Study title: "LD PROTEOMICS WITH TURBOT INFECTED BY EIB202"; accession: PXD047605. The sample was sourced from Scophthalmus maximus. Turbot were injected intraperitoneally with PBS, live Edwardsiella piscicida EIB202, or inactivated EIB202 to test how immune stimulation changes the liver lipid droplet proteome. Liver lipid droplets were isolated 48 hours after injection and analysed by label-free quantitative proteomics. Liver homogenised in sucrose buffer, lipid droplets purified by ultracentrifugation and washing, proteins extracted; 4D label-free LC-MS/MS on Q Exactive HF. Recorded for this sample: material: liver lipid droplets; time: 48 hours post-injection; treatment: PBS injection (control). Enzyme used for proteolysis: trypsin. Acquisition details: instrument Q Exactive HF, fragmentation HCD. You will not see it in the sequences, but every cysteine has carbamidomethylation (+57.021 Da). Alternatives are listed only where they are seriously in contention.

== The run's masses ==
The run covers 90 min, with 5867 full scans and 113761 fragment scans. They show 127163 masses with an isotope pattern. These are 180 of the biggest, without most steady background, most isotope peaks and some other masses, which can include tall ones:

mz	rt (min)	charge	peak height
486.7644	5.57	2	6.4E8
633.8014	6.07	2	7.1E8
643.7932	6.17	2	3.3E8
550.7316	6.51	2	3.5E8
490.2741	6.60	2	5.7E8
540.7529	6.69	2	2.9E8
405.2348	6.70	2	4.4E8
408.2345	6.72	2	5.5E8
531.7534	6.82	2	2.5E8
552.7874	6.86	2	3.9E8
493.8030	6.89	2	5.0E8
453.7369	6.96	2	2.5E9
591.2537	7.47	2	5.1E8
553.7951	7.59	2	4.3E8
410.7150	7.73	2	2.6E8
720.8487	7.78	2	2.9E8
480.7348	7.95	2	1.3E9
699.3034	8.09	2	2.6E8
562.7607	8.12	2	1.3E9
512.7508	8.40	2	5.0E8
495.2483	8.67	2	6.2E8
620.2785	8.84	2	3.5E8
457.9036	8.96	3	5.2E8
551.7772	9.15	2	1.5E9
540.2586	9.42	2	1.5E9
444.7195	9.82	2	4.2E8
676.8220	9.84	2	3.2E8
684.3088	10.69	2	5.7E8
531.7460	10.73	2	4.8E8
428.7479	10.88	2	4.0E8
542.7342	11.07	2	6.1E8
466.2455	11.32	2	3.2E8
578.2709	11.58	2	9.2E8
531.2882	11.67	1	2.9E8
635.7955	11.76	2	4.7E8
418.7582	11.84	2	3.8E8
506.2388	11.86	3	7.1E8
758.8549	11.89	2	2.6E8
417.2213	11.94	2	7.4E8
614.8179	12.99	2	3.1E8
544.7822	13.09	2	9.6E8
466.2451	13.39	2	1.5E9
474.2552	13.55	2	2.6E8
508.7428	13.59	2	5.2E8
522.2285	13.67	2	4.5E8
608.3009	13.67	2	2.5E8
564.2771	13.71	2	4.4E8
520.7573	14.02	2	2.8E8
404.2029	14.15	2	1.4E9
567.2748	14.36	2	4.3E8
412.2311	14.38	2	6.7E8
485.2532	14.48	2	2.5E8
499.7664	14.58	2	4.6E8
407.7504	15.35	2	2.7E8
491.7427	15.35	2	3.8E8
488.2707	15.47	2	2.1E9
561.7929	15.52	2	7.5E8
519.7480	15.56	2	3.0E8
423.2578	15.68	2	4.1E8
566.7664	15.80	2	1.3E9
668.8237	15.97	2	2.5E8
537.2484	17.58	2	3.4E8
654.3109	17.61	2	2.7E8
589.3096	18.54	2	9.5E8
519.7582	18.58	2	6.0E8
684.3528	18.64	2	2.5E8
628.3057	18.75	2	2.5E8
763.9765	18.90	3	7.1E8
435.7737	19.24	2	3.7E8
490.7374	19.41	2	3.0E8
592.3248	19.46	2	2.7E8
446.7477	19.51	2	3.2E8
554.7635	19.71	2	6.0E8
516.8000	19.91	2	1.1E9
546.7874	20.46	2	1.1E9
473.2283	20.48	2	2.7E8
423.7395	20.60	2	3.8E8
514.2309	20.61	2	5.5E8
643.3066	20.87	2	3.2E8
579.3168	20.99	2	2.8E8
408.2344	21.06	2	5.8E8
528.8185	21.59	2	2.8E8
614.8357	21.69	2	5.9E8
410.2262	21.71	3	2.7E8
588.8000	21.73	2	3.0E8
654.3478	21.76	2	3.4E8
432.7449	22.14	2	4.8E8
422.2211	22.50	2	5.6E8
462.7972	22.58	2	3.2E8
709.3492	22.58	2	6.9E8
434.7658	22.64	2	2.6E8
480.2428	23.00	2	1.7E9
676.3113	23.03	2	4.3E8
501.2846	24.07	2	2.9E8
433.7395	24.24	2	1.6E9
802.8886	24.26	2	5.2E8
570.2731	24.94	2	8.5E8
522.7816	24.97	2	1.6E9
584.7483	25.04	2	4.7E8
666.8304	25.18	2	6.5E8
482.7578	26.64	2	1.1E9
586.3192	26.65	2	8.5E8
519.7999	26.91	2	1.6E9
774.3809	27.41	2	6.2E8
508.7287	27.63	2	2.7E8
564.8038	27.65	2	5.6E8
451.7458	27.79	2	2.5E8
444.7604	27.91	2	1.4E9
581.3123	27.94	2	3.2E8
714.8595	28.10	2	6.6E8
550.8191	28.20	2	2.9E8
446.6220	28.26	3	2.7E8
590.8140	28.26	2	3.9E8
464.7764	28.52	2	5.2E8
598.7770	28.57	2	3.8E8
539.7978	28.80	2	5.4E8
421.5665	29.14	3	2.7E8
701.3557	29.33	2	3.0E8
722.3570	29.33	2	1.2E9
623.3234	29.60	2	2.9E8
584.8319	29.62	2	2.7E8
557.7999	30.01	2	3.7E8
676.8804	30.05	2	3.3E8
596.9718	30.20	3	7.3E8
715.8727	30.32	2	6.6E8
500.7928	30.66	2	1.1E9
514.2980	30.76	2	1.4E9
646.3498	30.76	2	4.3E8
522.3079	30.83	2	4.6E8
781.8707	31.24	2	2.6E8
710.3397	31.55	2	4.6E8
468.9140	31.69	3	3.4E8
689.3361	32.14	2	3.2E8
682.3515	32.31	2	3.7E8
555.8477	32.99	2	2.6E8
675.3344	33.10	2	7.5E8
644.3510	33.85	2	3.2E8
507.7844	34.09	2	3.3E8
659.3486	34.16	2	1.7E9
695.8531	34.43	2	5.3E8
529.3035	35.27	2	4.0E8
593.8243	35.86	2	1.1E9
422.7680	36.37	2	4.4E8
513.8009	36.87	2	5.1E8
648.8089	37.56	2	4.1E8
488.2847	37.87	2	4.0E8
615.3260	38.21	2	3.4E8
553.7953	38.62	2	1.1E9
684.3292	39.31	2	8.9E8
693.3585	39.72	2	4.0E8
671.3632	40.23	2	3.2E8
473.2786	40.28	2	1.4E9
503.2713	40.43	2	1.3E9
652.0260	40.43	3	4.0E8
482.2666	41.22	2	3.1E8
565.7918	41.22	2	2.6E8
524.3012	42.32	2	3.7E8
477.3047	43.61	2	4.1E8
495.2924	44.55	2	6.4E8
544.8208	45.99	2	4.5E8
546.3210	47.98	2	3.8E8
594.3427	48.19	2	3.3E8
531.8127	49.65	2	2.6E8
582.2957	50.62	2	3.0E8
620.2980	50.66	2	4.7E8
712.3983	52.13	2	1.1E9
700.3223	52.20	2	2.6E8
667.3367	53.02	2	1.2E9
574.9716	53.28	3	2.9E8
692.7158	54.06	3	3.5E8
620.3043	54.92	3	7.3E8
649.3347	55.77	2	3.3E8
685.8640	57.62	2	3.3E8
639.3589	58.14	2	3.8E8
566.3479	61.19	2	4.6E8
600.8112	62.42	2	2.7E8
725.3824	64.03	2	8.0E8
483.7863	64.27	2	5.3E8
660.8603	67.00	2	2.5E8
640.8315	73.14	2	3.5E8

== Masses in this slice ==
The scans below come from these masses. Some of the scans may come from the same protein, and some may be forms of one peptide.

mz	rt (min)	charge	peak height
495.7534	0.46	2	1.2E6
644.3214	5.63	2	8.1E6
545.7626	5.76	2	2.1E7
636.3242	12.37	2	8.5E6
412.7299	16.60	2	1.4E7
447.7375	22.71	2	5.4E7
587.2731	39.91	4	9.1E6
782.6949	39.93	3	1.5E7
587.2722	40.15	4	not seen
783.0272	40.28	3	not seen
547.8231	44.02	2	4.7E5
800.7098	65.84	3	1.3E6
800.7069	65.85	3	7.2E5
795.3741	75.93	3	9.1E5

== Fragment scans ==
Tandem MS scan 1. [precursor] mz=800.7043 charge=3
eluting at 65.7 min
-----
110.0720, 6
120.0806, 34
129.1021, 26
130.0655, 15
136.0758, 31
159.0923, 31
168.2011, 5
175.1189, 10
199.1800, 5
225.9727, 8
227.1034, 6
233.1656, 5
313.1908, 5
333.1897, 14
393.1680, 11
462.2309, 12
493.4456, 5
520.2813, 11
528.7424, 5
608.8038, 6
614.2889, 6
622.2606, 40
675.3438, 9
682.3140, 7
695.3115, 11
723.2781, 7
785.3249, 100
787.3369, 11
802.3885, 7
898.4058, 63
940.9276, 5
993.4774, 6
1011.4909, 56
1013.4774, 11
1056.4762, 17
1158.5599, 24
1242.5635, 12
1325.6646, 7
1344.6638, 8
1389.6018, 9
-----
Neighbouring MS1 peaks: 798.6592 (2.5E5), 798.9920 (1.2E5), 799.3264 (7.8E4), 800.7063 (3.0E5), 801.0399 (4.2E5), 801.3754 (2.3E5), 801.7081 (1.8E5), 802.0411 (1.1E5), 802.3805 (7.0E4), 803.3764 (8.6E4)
Shortlist:
  LKDYPEYM(ox)WFLLYCEGTR [99%]
Protein: Phospholipid/glycerol acyltransferase domain-containing protein (agpat3, A0A8D3D3A0)
Peak identities:
-----
110.0720, 6 = ?
120.0806, 34 = immonium F
129.1021, 26 = ?
130.0655, 15 = ?
136.0758, 31 = immonium Y
159.0923, 31 = immonium W
168.2011, 5 = ?
175.1189, 10 = y1
199.1800, 5 = ?
225.9727, 8 = ?
227.1034, 6 = internal-PE
233.1656, 5 = ?
313.1908, 5 = ?
333.1897, 14 = y3
393.1680, 11 = y6^2
462.2309, 12 = y4
493.4456, 5 = ?
520.2813, 11 = b4
528.7424, 5 = b8^2
608.8038, 6 = ?
614.2889, 6 = ?
622.2606, 40 = y5
675.3438, 9 = ?
682.3140, 7 = ?
695.3115, 11 = b10^2
723.2781, 7 = internal-PEYM(ox)W
785.3249, 100 = y6
787.3369, 11 = ?
802.3885, 7 = ?
898.4058, 63 = y7
940.9276, 5 = y14^2
993.4774, 6 = y8-18
1011.4909, 56 = y8
1013.4774, 11 = ?
1056.4762, 17 = b8
1158.5599, 24 = y9
1242.5635, 12 = b9
1325.6646, 7 = ?
1344.6638, 8 = y10
1389.6018, 9 = b10
-----

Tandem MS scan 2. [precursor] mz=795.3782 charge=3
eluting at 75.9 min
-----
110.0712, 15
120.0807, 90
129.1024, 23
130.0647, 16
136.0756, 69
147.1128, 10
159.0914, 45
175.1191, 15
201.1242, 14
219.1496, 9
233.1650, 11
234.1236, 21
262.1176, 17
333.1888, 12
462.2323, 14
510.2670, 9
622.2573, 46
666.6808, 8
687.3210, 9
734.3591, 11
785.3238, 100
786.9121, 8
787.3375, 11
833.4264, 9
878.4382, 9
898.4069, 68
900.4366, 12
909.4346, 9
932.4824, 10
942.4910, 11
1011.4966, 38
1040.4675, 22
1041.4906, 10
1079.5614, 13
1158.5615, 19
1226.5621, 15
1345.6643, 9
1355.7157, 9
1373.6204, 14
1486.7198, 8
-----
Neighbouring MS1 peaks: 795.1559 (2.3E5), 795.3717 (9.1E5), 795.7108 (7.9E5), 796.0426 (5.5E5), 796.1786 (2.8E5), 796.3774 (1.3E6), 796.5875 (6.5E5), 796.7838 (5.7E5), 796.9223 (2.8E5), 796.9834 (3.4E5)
Against scan 1, the neutral mass is about 15.98 Da lighter. The peaks in common include scan 1's y1, y3, y4, y5, y6, y7, y8 and y9. Moved by the same mass, divided by the ion's charge: that scan's b9 to 1226.56, b10 to 1373.62, b10^2 to 687.32.
Shortlist:
  LKDYPEYMWFLLYCEGTR [99%]
Protein: Phospholipid/glycerol acyltransferase domain-containing protein (agpat3, A0A8D3D3A0)
Peak identities:
-----
110.0712, 15 = ?
120.0807, 90 = immonium F
129.1024, 23 = ?
130.0647, 16 = ?
136.0756, 69 = immonium Y
147.1128, 10 = ?
159.0914, 45 = immonium W
175.1191, 15 = y1
201.1242, 14 = ?
219.1496, 9 = ?
233.1650, 11 = ?
234.1236, 21 = ?
262.1176, 17 = ?
333.1888, 12 = y3
462.2323, 14 = y4
510.2670, 9 = ?
622.2573, 46 = y5
666.6808, 8 = ?
687.3210, 9 = b10^2
734.3591, 11 = ?
785.3238, 100 = y6
786.9121, 8 = ?
787.3375, 11 = ?
833.4264, 9 = ?
878.4382, 9 = ?
898.4069, 68 = y7
900.4366, 12 = ?
909.4346, 9 = b7
932.4824, 10 = ?
942.4910, 11 = ?
1011.4966, 38 = y8
1040.4675, 22 = b8
1041.4906, 10 = ?
1079.5614, 13 = ?
1158.5615, 19 = y9
1226.5621, 15 = b9
1345.6643, 9 = ?
1355.7157, 9 = ?
1373.6204, 14 = b10
1486.7198, 8 = b11
-----

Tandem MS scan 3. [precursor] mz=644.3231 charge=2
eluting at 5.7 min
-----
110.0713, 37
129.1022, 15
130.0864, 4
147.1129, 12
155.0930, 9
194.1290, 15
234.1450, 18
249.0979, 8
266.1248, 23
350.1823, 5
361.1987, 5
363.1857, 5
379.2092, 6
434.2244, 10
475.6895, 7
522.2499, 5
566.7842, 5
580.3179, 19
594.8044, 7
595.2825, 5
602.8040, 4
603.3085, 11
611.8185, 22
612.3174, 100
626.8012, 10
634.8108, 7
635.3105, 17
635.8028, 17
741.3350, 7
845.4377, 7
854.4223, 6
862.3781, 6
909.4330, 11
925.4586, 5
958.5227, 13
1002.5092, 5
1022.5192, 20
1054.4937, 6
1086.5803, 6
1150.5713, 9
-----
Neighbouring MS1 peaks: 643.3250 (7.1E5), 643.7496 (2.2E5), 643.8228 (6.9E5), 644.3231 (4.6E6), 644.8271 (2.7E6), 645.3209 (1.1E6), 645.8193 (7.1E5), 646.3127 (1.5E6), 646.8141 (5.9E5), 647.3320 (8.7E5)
Shortlist:
  HQISM(ox)QIAESK [99%]
Protein: Phospholipid/glycerol acyltransferase domain-containing protein (agpat3, A0A8D3D3A0)
Peak identities:
-----
110.0713, 37 = immonium H
129.1022, 15 = y1-18
130.0864, 4 = y1-17
147.1129, 12 = y1
155.0930, 9 = ?
194.1290, 15 = ?
234.1450, 18 = y2
249.0979, 8 = b2-17
266.1248, 23 = b2
350.1823, 5 = ?
361.1987, 5 = b3-18
363.1857, 5 = y3
379.2092, 6 = b3
434.2244, 10 = y4
475.6895, 7 = ?
522.2499, 5 = ?
566.7842, 5 = y10-18^2
580.3179, 19 = ?
594.8044, 7 = ?
595.2825, 5 = ?
602.8040, 4 = ?
603.3085, 11 = ?
611.8185, 22 = ?
612.3174, 100 = ?
626.8012, 10 = ?
634.8108, 7 = ?
635.3105, 17 = prec-18^2
635.8028, 17 = prec-17^2
741.3350, 7 = b6
845.4377, 7 = y8-64
854.4223, 6 = b7
862.3781, 6 = ?
909.4330, 11 = y8
925.4586, 5 = b8
958.5227, 13 = y9-64
1002.5092, 5 = ?
1022.5192, 20 = y9
1054.4937, 6 = b9
1086.5803, 6 = y10-64
1150.5713, 9 = y10
-----

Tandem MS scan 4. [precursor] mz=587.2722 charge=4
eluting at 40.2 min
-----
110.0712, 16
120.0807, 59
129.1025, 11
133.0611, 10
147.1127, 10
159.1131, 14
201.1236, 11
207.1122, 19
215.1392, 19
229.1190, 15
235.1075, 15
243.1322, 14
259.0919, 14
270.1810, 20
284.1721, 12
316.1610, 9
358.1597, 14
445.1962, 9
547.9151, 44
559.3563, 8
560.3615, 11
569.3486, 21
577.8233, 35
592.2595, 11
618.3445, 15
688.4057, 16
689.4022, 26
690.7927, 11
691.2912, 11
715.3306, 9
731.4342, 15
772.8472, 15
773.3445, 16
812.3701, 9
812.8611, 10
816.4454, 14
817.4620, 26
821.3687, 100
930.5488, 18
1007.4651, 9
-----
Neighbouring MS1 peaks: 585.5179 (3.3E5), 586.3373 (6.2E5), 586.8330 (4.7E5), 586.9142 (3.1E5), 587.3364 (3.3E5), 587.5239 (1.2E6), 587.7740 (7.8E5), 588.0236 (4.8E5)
Shortlist:
  FSVEEIPDDEKECANWLHK [90%]
Protein: Phospholipid/glycerol acyltransferase domain-containing protein (agpat3, A0A8D3D3A0)
Peak identities:
-----
110.0712, 16 = immonium H
120.0807, 59 = immonium F
129.1025, 11 = y1-18
133.0611, 10 = ?
147.1127, 10 = y1
159.1131, 14 = ?
201.1236, 11 = internal-VE-28
207.1122, 19 = a2
215.1392, 19 = internal-EI-28
229.1190, 15 = internal-VE
235.1075, 15 = b2
243.1322, 14 = internal-EI
259.0919, 14 = internal-EE
270.1810, 20 = ?
284.1721, 12 = y2
316.1610, 9 = ?
358.1597, 14 = internal-VEE
445.1962, 9 = internal-SVEE
547.9151, 44 = y13^3
559.3563, 8 = ?
560.3615, 11 = ?
569.3486, 21 = ?
577.8233, 35 = ?
592.2595, 11 = b5
618.3445, 15 = ?
688.4057, 16 = ?
689.4022, 26 = ?
690.7927, 11 = ?
691.2912, 11 = ?
715.3306, 9 = y11^2
731.4342, 15 = ?
772.8472, 15 = y12^2
773.3445, 16 = y12^2+i
812.3701, 9 = y13-18^2
812.8611, 10 = y13-17^2
816.4454, 14 = ?
817.4620, 26 = ?
821.3687, 100 = y13^2
930.5488, 18 = ?
1007.4651, 9 = ?
-----

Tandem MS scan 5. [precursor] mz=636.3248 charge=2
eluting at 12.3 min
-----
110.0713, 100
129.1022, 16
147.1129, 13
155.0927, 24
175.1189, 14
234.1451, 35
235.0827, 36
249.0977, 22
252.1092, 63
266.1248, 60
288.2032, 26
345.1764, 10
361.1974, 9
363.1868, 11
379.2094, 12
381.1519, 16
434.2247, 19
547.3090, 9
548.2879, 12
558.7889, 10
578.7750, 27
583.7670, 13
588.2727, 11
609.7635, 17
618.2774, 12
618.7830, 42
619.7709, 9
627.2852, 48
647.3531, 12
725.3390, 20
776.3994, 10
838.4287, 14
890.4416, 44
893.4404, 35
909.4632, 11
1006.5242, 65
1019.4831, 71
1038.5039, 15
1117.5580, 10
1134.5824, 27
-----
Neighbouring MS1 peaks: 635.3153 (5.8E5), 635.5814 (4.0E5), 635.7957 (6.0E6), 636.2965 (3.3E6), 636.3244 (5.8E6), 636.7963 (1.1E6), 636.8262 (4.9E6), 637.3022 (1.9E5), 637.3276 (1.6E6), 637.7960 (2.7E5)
Against scan 3, this peptide measures about 16.00 Da lighter. Shared peaks include that scan's b2, b3, y1, y2, y3 and y4. Shifted by that mass: that scan's b6 to 725.34, b7 to 838.43, b8 to 909.46, b9 to 1038.50, y8 to 893.44.
Shortlist:
  HQISMQIAESK [99%]
Protein: Phospholipid/glycerol acyltransferase domain-containing protein (agpat3, A0A8D3D3A0)
Peak identities:
-----
110.0713, 100 = immonium H
129.1022, 16 = y1-18
147.1129, 13 = y1
155.0927, 24 = ?
175.1189, 14 = ?
234.1451, 35 = y2
235.0827, 36 = ?
249.0977, 22 = b2-17
252.1092, 63 = ?
266.1248, 60 = b2
288.2032, 26 = ?
345.1764, 10 = y3-18
361.1974, 9 = b3-18
363.1868, 11 = y3
379.2094, 12 = b3
381.1519, 16 = ?
434.2247, 19 = y4
547.3090, 9 = y5
548.2879, 12 = ?
558.7889, 10 = y10-18^2
578.7750, 27 = ?
583.7670, 13 = ?
588.2727, 11 = ?
609.7635, 17 = ?
618.2774, 12 = ?
618.7830, 42 = ?
619.7709, 9 = ?
627.2852, 48 = ?
647.3531, 12 = ?
725.3390, 20 = b6
776.3994, 10 = ?
838.4287, 14 = b7
890.4416, 44 = ?
893.4404, 35 = y8
909.4632, 11 = b8
1006.5242, 65 = y9
1019.4831, 71 = ?
1038.5039, 15 = b9
1117.5580, 10 = y10-17
1134.5824, 27 = y10
-----
Probable second peptide in the scan: NHENEVMELR/2 at m/z 635.80, with 175.12 [y1], 252.11 [b2], 288.20 [y2], 381.15 [b3], 548.29 [y4], 647.35 [y5], 776.40 [y6], 890.44 [y7], 1019.48 [y8]

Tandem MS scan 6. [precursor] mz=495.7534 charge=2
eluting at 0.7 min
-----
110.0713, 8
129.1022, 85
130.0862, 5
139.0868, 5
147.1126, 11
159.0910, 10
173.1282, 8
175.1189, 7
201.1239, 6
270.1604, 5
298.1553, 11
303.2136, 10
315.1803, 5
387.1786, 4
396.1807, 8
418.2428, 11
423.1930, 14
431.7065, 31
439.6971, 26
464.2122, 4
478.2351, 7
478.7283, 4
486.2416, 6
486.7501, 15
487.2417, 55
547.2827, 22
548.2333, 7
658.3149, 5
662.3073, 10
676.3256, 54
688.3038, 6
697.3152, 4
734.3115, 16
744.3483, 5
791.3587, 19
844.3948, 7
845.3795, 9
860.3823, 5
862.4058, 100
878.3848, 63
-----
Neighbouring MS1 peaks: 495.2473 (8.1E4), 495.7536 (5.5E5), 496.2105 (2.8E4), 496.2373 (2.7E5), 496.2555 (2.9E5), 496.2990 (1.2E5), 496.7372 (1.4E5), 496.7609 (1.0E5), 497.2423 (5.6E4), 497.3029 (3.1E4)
Shortlist:
  KWEEDRK [99%]
Protein: Phospholipid/glycerol acyltransferase domain-containing protein (agpat3, A0A8D3D3A0)
Peak identities:
-----
110.0713, 8 = ?
129.1022, 85 = y1-18
130.0862, 5 = y1-17
139.0868, 5 = ?
147.1126, 11 = y1
159.0910, 10 = immonium W
173.1282, 8 = ?
175.1189, 7 = ?
201.1239, 6 = ?
270.1604, 5 = ?
298.1553, 11 = b2-17
303.2136, 10 = y2
315.1803, 5 = b2
387.1786, 4 = ?
396.1807, 8 = ?
418.2428, 11 = y3
423.1930, 14 = y6-17^2
431.7065, 31 = y6^2
439.6971, 26 = ?
464.2122, 4 = ?
478.2351, 7 = ?
478.7283, 4 = ?
486.2416, 6 = ?
486.7501, 15 = prec-18^2
487.2417, 55 = prec-17^2
547.2827, 22 = y4
548.2333, 7 = ?
658.3149, 5 = y5-18
662.3073, 10 = ?
676.3256, 54 = y5
688.3038, 6 = ?
697.3152, 4 = ?
734.3115, 16 = ?
744.3483, 5 = ?
791.3587, 19 = ?
844.3948, 7 = b6
845.3795, 9 = y6-17
860.3823, 5 = ?
862.4058, 100 = y6
878.3848, 63 = ?
-----

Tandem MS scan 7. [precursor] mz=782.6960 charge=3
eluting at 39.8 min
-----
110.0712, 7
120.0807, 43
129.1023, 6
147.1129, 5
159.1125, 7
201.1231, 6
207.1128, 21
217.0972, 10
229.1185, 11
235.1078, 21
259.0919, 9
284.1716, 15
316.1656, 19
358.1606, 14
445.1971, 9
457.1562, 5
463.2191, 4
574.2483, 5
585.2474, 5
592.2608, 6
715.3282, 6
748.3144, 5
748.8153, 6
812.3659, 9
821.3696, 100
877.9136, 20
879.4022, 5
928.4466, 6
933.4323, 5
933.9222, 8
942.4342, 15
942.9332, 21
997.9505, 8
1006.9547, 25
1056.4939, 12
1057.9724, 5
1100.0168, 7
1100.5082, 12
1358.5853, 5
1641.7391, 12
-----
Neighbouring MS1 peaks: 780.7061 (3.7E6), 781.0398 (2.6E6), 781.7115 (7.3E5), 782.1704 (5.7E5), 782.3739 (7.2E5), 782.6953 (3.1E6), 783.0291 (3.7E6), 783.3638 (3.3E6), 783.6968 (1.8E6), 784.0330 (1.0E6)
The same neutral mass as scan 4, in a different charge state and at about the same time. The peaks in common include that scan's b2, b5, y1, y2, y11^2 and y13^2.
Shortlist:
  FSVEEIPDDEKECANWLHK [99%]
Protein: Phospholipid/glycerol acyltransferase domain-containing protein (agpat3, A0A8D3D3A0)
Peak identities:
-----
110.0712, 7 = immonium H
120.0807, 43 = immonium F
129.1023, 6 = y1-18
147.1129, 5 = y1
159.1125, 7 = ?
201.1231, 6 = internal-VE-28
207.1128, 21 = a2
217.0972, 10 = b2-18
229.1185, 11 = internal-VE
235.1078, 21 = b2
259.0919, 9 = internal-EE
284.1716, 15 = y2
316.1656, 19 = b3-18
358.1606, 14 = internal-VEE
445.1971, 9 = ?
457.1562, 5 = internal-PDDE
463.2191, 4 = b4
574.2483, 5 = b5-18
585.2474, 5 = ?
592.2608, 6 = b5
715.3282, 6 = y11^2
748.3144, 5 = ?
748.8153, 6 = ?
812.3659, 9 = y13-18^2
821.3696, 100 = y13^2
877.9136, 20 = y14^2
879.4022, 5 = ?
928.4466, 6 = y7
933.4323, 5 = y15-18^2
933.9222, 8 = y15-17^2
942.4342, 15 = y15^2
942.9332, 21 = y15^2+i
997.9505, 8 = y16-18^2
1006.9547, 25 = y16^2
1056.4939, 12 = y17^2
1057.9724, 5 = ?
1100.0168, 7 = ?
1100.5082, 12 = ?
1358.5853, 5 = ?
1641.7391, 12 = y13
-----

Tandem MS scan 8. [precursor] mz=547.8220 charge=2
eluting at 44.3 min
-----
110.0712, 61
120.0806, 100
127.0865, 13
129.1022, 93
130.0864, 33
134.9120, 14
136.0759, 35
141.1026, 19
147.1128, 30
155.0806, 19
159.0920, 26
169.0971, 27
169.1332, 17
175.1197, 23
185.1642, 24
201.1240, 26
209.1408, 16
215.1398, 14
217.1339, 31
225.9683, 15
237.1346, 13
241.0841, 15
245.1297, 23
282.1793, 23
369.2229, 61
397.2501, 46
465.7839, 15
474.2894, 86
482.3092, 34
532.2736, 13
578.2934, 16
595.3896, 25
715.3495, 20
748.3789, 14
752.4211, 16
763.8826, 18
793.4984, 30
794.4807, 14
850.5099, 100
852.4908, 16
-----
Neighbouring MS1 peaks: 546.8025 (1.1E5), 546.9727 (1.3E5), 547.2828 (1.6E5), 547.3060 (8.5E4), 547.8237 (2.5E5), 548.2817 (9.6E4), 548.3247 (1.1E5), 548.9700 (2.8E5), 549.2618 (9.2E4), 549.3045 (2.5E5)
Shortlist:
  FPGPTIIPPR [99%]
Protein: Phospholipid/glycerol acyltransferase domain-containing protein (agpat3, A0A8D3D3A0)
Peak identities:
-----
110.0712, 61 = ?
120.0806, 100 = immonium F
127.0865, 13 = internal-PG-28
129.1022, 93 = ?
130.0864, 33 = ?
134.9120, 14 = ?
136.0759, 35 = ?
141.1026, 19 = ?
147.1128, 30 = ?
155.0806, 19 = internal-PG
159.0920, 26 = ?
169.0971, 27 = ?
169.1332, 17 = ?
175.1197, 23 = y1
185.1642, 24 = ?
201.1240, 26 = ?
209.1408, 16 = ?
215.1398, 14 = internal-TI
217.1339, 31 = a2
225.9683, 15 = ?
237.1346, 13 = ?
241.0841, 15 = ?
245.1297, 23 = b2
282.1793, 23 = ?
369.2229, 61 = y3
397.2501, 46 = y7^2
465.7839, 15 = ?
474.2894, 86 = y9^2
482.3092, 34 = y4
532.2736, 13 = ?
578.2934, 16 = ?
595.3896, 25 = y5
715.3495, 20 = ?
748.3789, 14 = ?
752.4211, 16 = ?
763.8826, 18 = ?
793.4984, 30 = y7
794.4807, 14 = ?
850.5099, 100 = y8
852.4908, 16 = ?
-----

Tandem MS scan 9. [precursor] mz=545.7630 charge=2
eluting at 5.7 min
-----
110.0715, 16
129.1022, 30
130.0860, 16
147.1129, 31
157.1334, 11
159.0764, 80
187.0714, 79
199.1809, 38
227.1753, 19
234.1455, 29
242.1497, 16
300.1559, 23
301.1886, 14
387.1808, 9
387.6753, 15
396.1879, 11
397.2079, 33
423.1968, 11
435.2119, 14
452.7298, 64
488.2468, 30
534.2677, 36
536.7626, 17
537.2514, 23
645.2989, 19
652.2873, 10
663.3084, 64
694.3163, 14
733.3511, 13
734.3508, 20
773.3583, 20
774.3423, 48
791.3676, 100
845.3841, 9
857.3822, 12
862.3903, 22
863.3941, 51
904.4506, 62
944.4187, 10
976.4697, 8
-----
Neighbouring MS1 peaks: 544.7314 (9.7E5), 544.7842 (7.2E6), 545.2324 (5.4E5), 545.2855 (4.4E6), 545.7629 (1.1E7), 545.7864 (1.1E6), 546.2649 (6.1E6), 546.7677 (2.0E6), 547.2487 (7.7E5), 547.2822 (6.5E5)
Shortlist:
  DALQEHYSK [99%]
Protein: Phospholipid/glycerol acyltransferase domain-containing protein (agpat3, A0A8D3D3A0)
Peak identities:
-----
110.0715, 16 = immonium H
129.1022, 30 = y1-18
130.0860, 16 = y1-17
147.1129, 31 = y1
157.1334, 11 = ?
159.0764, 80 = a2
187.0714, 79 = b2
199.1809, 38 = ?
227.1753, 19 = ?
234.1455, 29 = y2
242.1497, 16 = internal-LQ
300.1559, 23 = b3
301.1886, 14 = ?
387.1808, 9 = y6-18^2
387.6753, 15 = y6-17^2
396.1879, 11 = y6^2
397.2079, 33 = y3
423.1968, 11 = ?
435.2119, 14 = ?
452.7298, 64 = y7^2
488.2468, 30 = y8^2
534.2677, 36 = y4
536.7626, 17 = ?
537.2514, 23 = prec-17^2
645.2989, 19 = y5-18
652.2873, 10 = ?
663.3084, 64 = y5
694.3163, 14 = b6
733.3511, 13 = ?
734.3508, 20 = ?
773.3583, 20 = y6-18
774.3423, 48 = y6-17
791.3676, 100 = y6
845.3841, 9 = ?
857.3822, 12 = b7
862.3903, 22 = ?
863.3941, 51 = ?
904.4506, 62 = y7
944.4187, 10 = b8
976.4697, 8 = ?
-----

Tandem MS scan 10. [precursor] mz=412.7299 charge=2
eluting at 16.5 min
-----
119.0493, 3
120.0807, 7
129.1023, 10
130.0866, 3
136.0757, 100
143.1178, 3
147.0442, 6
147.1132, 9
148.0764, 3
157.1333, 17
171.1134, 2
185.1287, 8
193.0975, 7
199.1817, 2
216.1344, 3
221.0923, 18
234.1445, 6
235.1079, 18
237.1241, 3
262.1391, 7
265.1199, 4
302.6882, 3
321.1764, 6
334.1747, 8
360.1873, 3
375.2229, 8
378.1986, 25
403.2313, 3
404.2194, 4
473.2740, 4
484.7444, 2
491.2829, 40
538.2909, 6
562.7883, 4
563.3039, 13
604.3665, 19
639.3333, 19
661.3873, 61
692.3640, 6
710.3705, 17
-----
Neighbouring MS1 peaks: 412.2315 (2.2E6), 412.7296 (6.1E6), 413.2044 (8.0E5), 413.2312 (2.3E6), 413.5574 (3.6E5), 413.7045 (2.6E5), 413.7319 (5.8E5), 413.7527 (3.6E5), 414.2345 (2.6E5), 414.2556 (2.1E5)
Shortlist:
  YGILGSSK [99%]
Protein: Phospholipid/glycerol acyltransferase domain-containing protein (agpat3, A0A8D3D3A0)
Peak identities:
-----
119.0493, 3 = ?
120.0807, 7 = ?
129.1023, 10 = y1-18
130.0866, 3 = y1-17
136.0757, 100 = immonium Y
143.1178, 3 = internal-GI-28
147.0442, 6 = ?
147.1132, 9 = y1
148.0764, 3 = ?
157.1333, 17 = ?
171.1134, 2 = internal-GI
185.1287, 8 = ?
193.0975, 7 = a2
199.1817, 2 = ?
216.1344, 3 = y2-18
221.0923, 18 = b2
234.1445, 6 = y2
235.1079, 18 = ?
237.1241, 3 = ?
262.1391, 7 = ?
265.1199, 4 = ?
302.6882, 3 = y6^2
321.1764, 6 = y3
334.1747, 8 = b3
360.1873, 3 = y4-18
375.2229, 8 = ?
378.1986, 25 = y4
403.2313, 3 = ?
404.2194, 4 = prec-17^2
473.2740, 4 = y5-18
484.7444, 2 = ?
491.2829, 40 = y5
538.2909, 6 = ?
562.7883, 4 = ?
563.3039, 13 = ?
604.3665, 19 = y6
639.3333, 19 = ?
661.3873, 61 = y7
692.3640, 6 = ?
710.3705, 17 = ?
-----

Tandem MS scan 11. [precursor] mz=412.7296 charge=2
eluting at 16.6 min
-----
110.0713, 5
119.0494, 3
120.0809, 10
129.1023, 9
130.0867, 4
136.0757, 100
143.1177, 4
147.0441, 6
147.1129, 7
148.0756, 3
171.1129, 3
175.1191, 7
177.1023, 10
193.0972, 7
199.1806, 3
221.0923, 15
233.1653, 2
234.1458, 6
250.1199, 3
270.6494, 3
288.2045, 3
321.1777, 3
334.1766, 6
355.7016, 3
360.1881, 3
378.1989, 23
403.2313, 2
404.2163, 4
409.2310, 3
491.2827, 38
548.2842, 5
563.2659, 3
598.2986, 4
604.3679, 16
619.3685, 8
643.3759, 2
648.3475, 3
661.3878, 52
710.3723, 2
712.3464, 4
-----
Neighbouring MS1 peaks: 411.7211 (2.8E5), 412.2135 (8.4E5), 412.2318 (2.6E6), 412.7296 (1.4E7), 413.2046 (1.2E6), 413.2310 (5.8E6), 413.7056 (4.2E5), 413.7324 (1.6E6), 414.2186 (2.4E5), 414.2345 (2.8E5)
Same precursor as scan 10 and at about the same time. Shared peaks include that scan's b3, y1, y2, y3, y4, y5, y6 and y7.
Shortlist:
  YGILGSSK [99%]
Protein: Phospholipid/glycerol acyltransferase domain-containing protein (agpat3, A0A8D3D3A0)
Peak identities:
-----
110.0713, 5 = ?
119.0494, 3 = ?
120.0809, 10 = ?
129.1023, 9 = y1-18
130.0867, 4 = y1-17
136.0757, 100 = immonium Y
143.1177, 4 = internal-GI-28
147.0441, 6 = ?
147.1129, 7 = y1
148.0756, 3 = ?
171.1129, 3 = internal-GI
175.1191, 7 = ?
177.1023, 10 = ?
193.0972, 7 = a2
199.1806, 3 = ?
221.0923, 15 = b2
233.1653, 2 = ?
234.1458, 6 = y2
250.1199, 3 = ?
270.6494, 3 = ?
288.2045, 3 = ?
321.1777, 3 = y3
334.1766, 6 = b3
355.7016, 3 = ?
360.1881, 3 = y4-18
378.1989, 23 = y4
403.2313, 2 = ?
404.2163, 4 = prec-17^2
409.2310, 3 = ?
491.2827, 38 = y5
548.2842, 5 = ?
563.2659, 3 = ?
598.2986, 4 = ?
604.3679, 16 = y6
619.3685, 8 = ?
643.3759, 2 = y7-18
648.3475, 3 = ?
661.3878, 52 = y7
710.3723, 2 = ?
712.3464, 4 = ?
-----

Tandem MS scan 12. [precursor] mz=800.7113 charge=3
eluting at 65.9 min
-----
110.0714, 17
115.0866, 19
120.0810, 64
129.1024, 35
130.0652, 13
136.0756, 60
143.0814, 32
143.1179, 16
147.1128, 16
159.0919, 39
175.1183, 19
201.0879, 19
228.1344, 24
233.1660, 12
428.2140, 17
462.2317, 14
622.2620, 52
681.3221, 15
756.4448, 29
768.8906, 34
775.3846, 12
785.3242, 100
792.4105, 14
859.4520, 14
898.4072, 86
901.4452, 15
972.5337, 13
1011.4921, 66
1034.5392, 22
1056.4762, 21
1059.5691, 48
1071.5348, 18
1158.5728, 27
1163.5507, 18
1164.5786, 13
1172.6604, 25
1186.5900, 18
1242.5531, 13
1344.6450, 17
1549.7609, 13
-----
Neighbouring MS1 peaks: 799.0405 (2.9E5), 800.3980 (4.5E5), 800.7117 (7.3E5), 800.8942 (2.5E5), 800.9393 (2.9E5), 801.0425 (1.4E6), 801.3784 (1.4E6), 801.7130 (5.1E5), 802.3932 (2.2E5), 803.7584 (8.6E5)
The same precursor as scan 1 and at about the same time. The peaks in common include that scan's y1, y4, y5, y6, y7, y8, y9 and y10.
Shortlist:
  LKDYPEYM(ox)WFLLYCEGTR [90%]
Protein: Phospholipid/glycerol acyltransferase domain-containing protein (agpat3, A0A8D3D3A0)
Peak identities:
-----
110.0714, 17 = ?
115.0866, 19 = ?
120.0810, 64 = immonium F
129.1024, 35 = ?
130.0652, 13 = ?
136.0756, 60 = immonium Y
143.0814, 32 = ?
143.1179, 16 = ?
147.1128, 16 = ?
159.0919, 39 = immonium W
175.1183, 19 = y1
201.0879, 19 = ?
228.1344, 24 = ?
233.1660, 12 = ?
428.2140, 17 = ?
462.2317, 14 = y4
622.2620, 52 = y5
681.3221, 15 = ?
756.4448, 29 = ?
768.8906, 34 = ?
775.3846, 12 = ?
785.3242, 100 = y6
792.4105, 14 = ?
859.4520, 14 = ?
898.4072, 86 = y7
901.4452, 15 = ?
972.5337, 13 = ?
1011.4921, 66 = y8
1034.5392, 22 = ?
1056.4762, 21 = b8
1059.5691, 48 = ?
1071.5348, 18 = ?
1158.5728, 27 = y9
1163.5507, 18 = ?
1164.5786, 13 = ?
1172.6604, 25 = ?
1186.5900, 18 = ?
1242.5531, 13 = b9
1344.6450, 17 = y10
1549.7609, 13 = ?
-----

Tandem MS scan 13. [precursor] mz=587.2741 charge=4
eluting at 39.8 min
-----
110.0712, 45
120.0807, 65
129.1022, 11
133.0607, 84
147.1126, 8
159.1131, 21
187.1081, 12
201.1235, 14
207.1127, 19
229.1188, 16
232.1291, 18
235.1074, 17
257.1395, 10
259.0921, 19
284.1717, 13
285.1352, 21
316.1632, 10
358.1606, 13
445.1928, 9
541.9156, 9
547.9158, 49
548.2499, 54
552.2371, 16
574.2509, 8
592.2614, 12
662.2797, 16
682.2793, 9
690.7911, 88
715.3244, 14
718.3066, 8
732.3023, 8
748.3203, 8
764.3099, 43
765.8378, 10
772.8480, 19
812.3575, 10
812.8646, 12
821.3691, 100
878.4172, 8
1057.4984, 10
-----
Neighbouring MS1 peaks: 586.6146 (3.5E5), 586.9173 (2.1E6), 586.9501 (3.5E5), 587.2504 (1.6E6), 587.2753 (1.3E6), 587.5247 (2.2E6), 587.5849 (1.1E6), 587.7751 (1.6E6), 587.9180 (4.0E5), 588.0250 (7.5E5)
The same neutral mass as scan 7, in a different charge state and at about the same time. Recurring here: scan 7's b2, b5, y1, y2, y11^2 and y13^2.
Shortlist:
  FSVEEIPDDEKECANWLHK [90%]
Protein: Phospholipid/glycerol acyltransferase domain-containing protein (agpat3, A0A8D3D3A0)
Peak identities:
-----
110.0712, 45 = immonium H
120.0807, 65 = immonium F
129.1022, 11 = y1-18
133.0607, 84 = ?
147.1126, 8 = y1
159.1131, 21 = internal-SV-28
187.1081, 12 = internal-SV
201.1235, 14 = internal-VE-28
207.1127, 19 = a2
229.1188, 16 = internal-VE
232.1291, 18 = ?
235.1074, 17 = b2
257.1395, 10 = ?
259.0921, 19 = internal-EE
284.1717, 13 = y2
285.1352, 21 = ?
316.1632, 10 = b3-18
358.1606, 13 = internal-VEE
445.1928, 9 = internal-SVEE
541.9156, 9 = ?
547.9158, 49 = y13^3
548.2499, 54 = y13^3+i
552.2371, 16 = ?
574.2509, 8 = b5-18
592.2614, 12 = b5
662.2797, 16 = ?
682.2793, 9 = ?
690.7911, 88 = ?
715.3244, 14 = y11^2
718.3066, 8 = ?
732.3023, 8 = ?
748.3203, 8 = ?
764.3099, 43 = ?
765.8378, 10 = ?
772.8480, 19 = y12^2
812.3575, 10 = y13-18^2
812.8646, 12 = y13-17^2
821.3691, 100 = y13^2
878.4172, 8 = ?
1057.4984, 10 = y8
-----

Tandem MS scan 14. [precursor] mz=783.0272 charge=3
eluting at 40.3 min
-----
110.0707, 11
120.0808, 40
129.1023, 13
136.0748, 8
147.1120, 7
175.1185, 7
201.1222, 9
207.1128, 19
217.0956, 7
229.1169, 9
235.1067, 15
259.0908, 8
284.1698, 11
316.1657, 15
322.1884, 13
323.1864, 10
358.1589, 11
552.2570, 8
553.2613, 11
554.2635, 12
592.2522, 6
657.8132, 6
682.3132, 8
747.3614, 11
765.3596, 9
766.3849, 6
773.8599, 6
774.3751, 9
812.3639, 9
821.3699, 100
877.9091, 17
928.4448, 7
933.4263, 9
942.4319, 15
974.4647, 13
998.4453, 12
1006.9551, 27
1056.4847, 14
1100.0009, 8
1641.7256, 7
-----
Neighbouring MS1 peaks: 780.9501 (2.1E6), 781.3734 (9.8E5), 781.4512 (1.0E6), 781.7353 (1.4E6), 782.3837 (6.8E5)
Shortlist:
  FSVEEIPDDEKECANWLHK via the M+1 peak [99%]
Protein: Phospholipid/glycerol acyltransferase domain-containing protein (agpat3, A0A8D3D3A0)
Peak identities:
-----
110.0707, 11 = immonium H
120.0808, 40 = immonium F
129.1023, 13 = y1-18
136.0748, 8 = ?
147.1120, 7 = y1
175.1185, 7 = ?
201.1222, 9 = internal-VE-28
207.1128, 19 = a2
217.0956, 7 = b2-18
229.1169, 9 = internal-VE
235.1067, 15 = b2
259.0908, 8 = internal-EE
284.1698, 11 = y2
316.1657, 15 = b3-18
322.1884, 13 = ?
323.1864, 10 = ?
358.1589, 11 = internal-VEE
552.2570, 8 = ?
553.2613, 11 = ?
554.2635, 12 = ?
592.2522, 6 = ?
657.8132, 6 = y10^2
682.3132, 8 = ?
747.3614, 11 = ?
765.3596, 9 = ?
766.3849, 6 = ?
773.8599, 6 = ?
774.3751, 9 = ?
812.3639, 9 = y13-18^2
821.3699, 100 = y13^2
877.9091, 17 = y14^2
928.4448, 7 = y7
933.4263, 9 = y15-18^2
942.4319, 15 = y15^2
974.4647, 13 = ?
998.4453, 12 = y16-17^2
1006.9551, 27 = y16^2
1056.4847, 14 = y17^2
1100.0009, 8 = y18^2
1641.7256, 7 = y13
-----

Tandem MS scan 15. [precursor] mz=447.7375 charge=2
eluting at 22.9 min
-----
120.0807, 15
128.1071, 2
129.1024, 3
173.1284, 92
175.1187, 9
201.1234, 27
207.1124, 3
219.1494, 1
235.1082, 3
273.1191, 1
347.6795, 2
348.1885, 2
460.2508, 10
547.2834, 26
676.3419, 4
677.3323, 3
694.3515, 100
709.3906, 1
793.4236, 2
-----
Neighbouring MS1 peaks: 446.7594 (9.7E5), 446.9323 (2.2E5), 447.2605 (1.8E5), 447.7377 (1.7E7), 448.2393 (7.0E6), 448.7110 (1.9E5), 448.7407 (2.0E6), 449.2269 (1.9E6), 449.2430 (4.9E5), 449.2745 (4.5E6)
Shortlist:
  TVFSGLDR [99%]
Protein: Phospholipid/glycerol acyltransferase domain-containing protein (agpat3, A0A8D3D3A0)
Peak identities:
-----
120.0807, 15 = immonium F
128.1071, 2 = ?
129.1024, 3 = ?
173.1284, 92 = a2
175.1187, 9 = y1
201.1234, 27 = b2
207.1124, 3 = internal-FS-28
219.1494, 1 = ?
235.1082, 3 = internal-FS
273.1191, 1 = y2-17
347.6795, 2 = y6^2
348.1885, 2 = b3
460.2508, 10 = y4
547.2834, 26 = y5
676.3419, 4 = y6-18
677.3323, 3 = ?
694.3515, 100 = y6
709.3906, 1 = ?
793.4236, 2 = y7
-----

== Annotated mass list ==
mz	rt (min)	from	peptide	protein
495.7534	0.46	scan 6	KWEEDRK	agpat3
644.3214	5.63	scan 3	HQISM(ox)QIAESK	agpat3
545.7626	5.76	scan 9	DALQEHYSK	agpat3
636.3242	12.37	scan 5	HQISMQIAESK	agpat3
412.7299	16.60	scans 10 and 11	YGILGSSK	agpat3
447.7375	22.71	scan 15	TVFSGLDR	agpat3
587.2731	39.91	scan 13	FSVEEIPDDEKECANWLHK	agpat3
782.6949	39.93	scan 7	FSVEEIPDDEKECANWLHK	agpat3
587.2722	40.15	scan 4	FSVEEIPDDEKECANWLHK	agpat3
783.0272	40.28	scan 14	FSVEEIPDDEKECANWLHK via the M+1 peak	agpat3
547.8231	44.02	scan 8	FPGPTIIPPR	agpat3
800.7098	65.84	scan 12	LKDYPEYM(ox)WFLLYCEGTR	agpat3
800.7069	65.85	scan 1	LKDYPEYM(ox)WFLLYCEGTR	agpat3
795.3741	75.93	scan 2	LKDYPEYMWFLLYCEGTR	agpat3

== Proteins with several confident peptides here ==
- Scans 1, 2, 3, 4, 5, 6, 7, 8, 9, 10, 11, 12, 13, 14 and 15: 8 peptides of Phospholipid/glycerol acyltransferase domain-containing protein (agpat3, A0A8D3D3A0). These scans cover residues 112-119, 147-179, 185-195, 258-276, 282-290 and 294-303 of its 378 residues.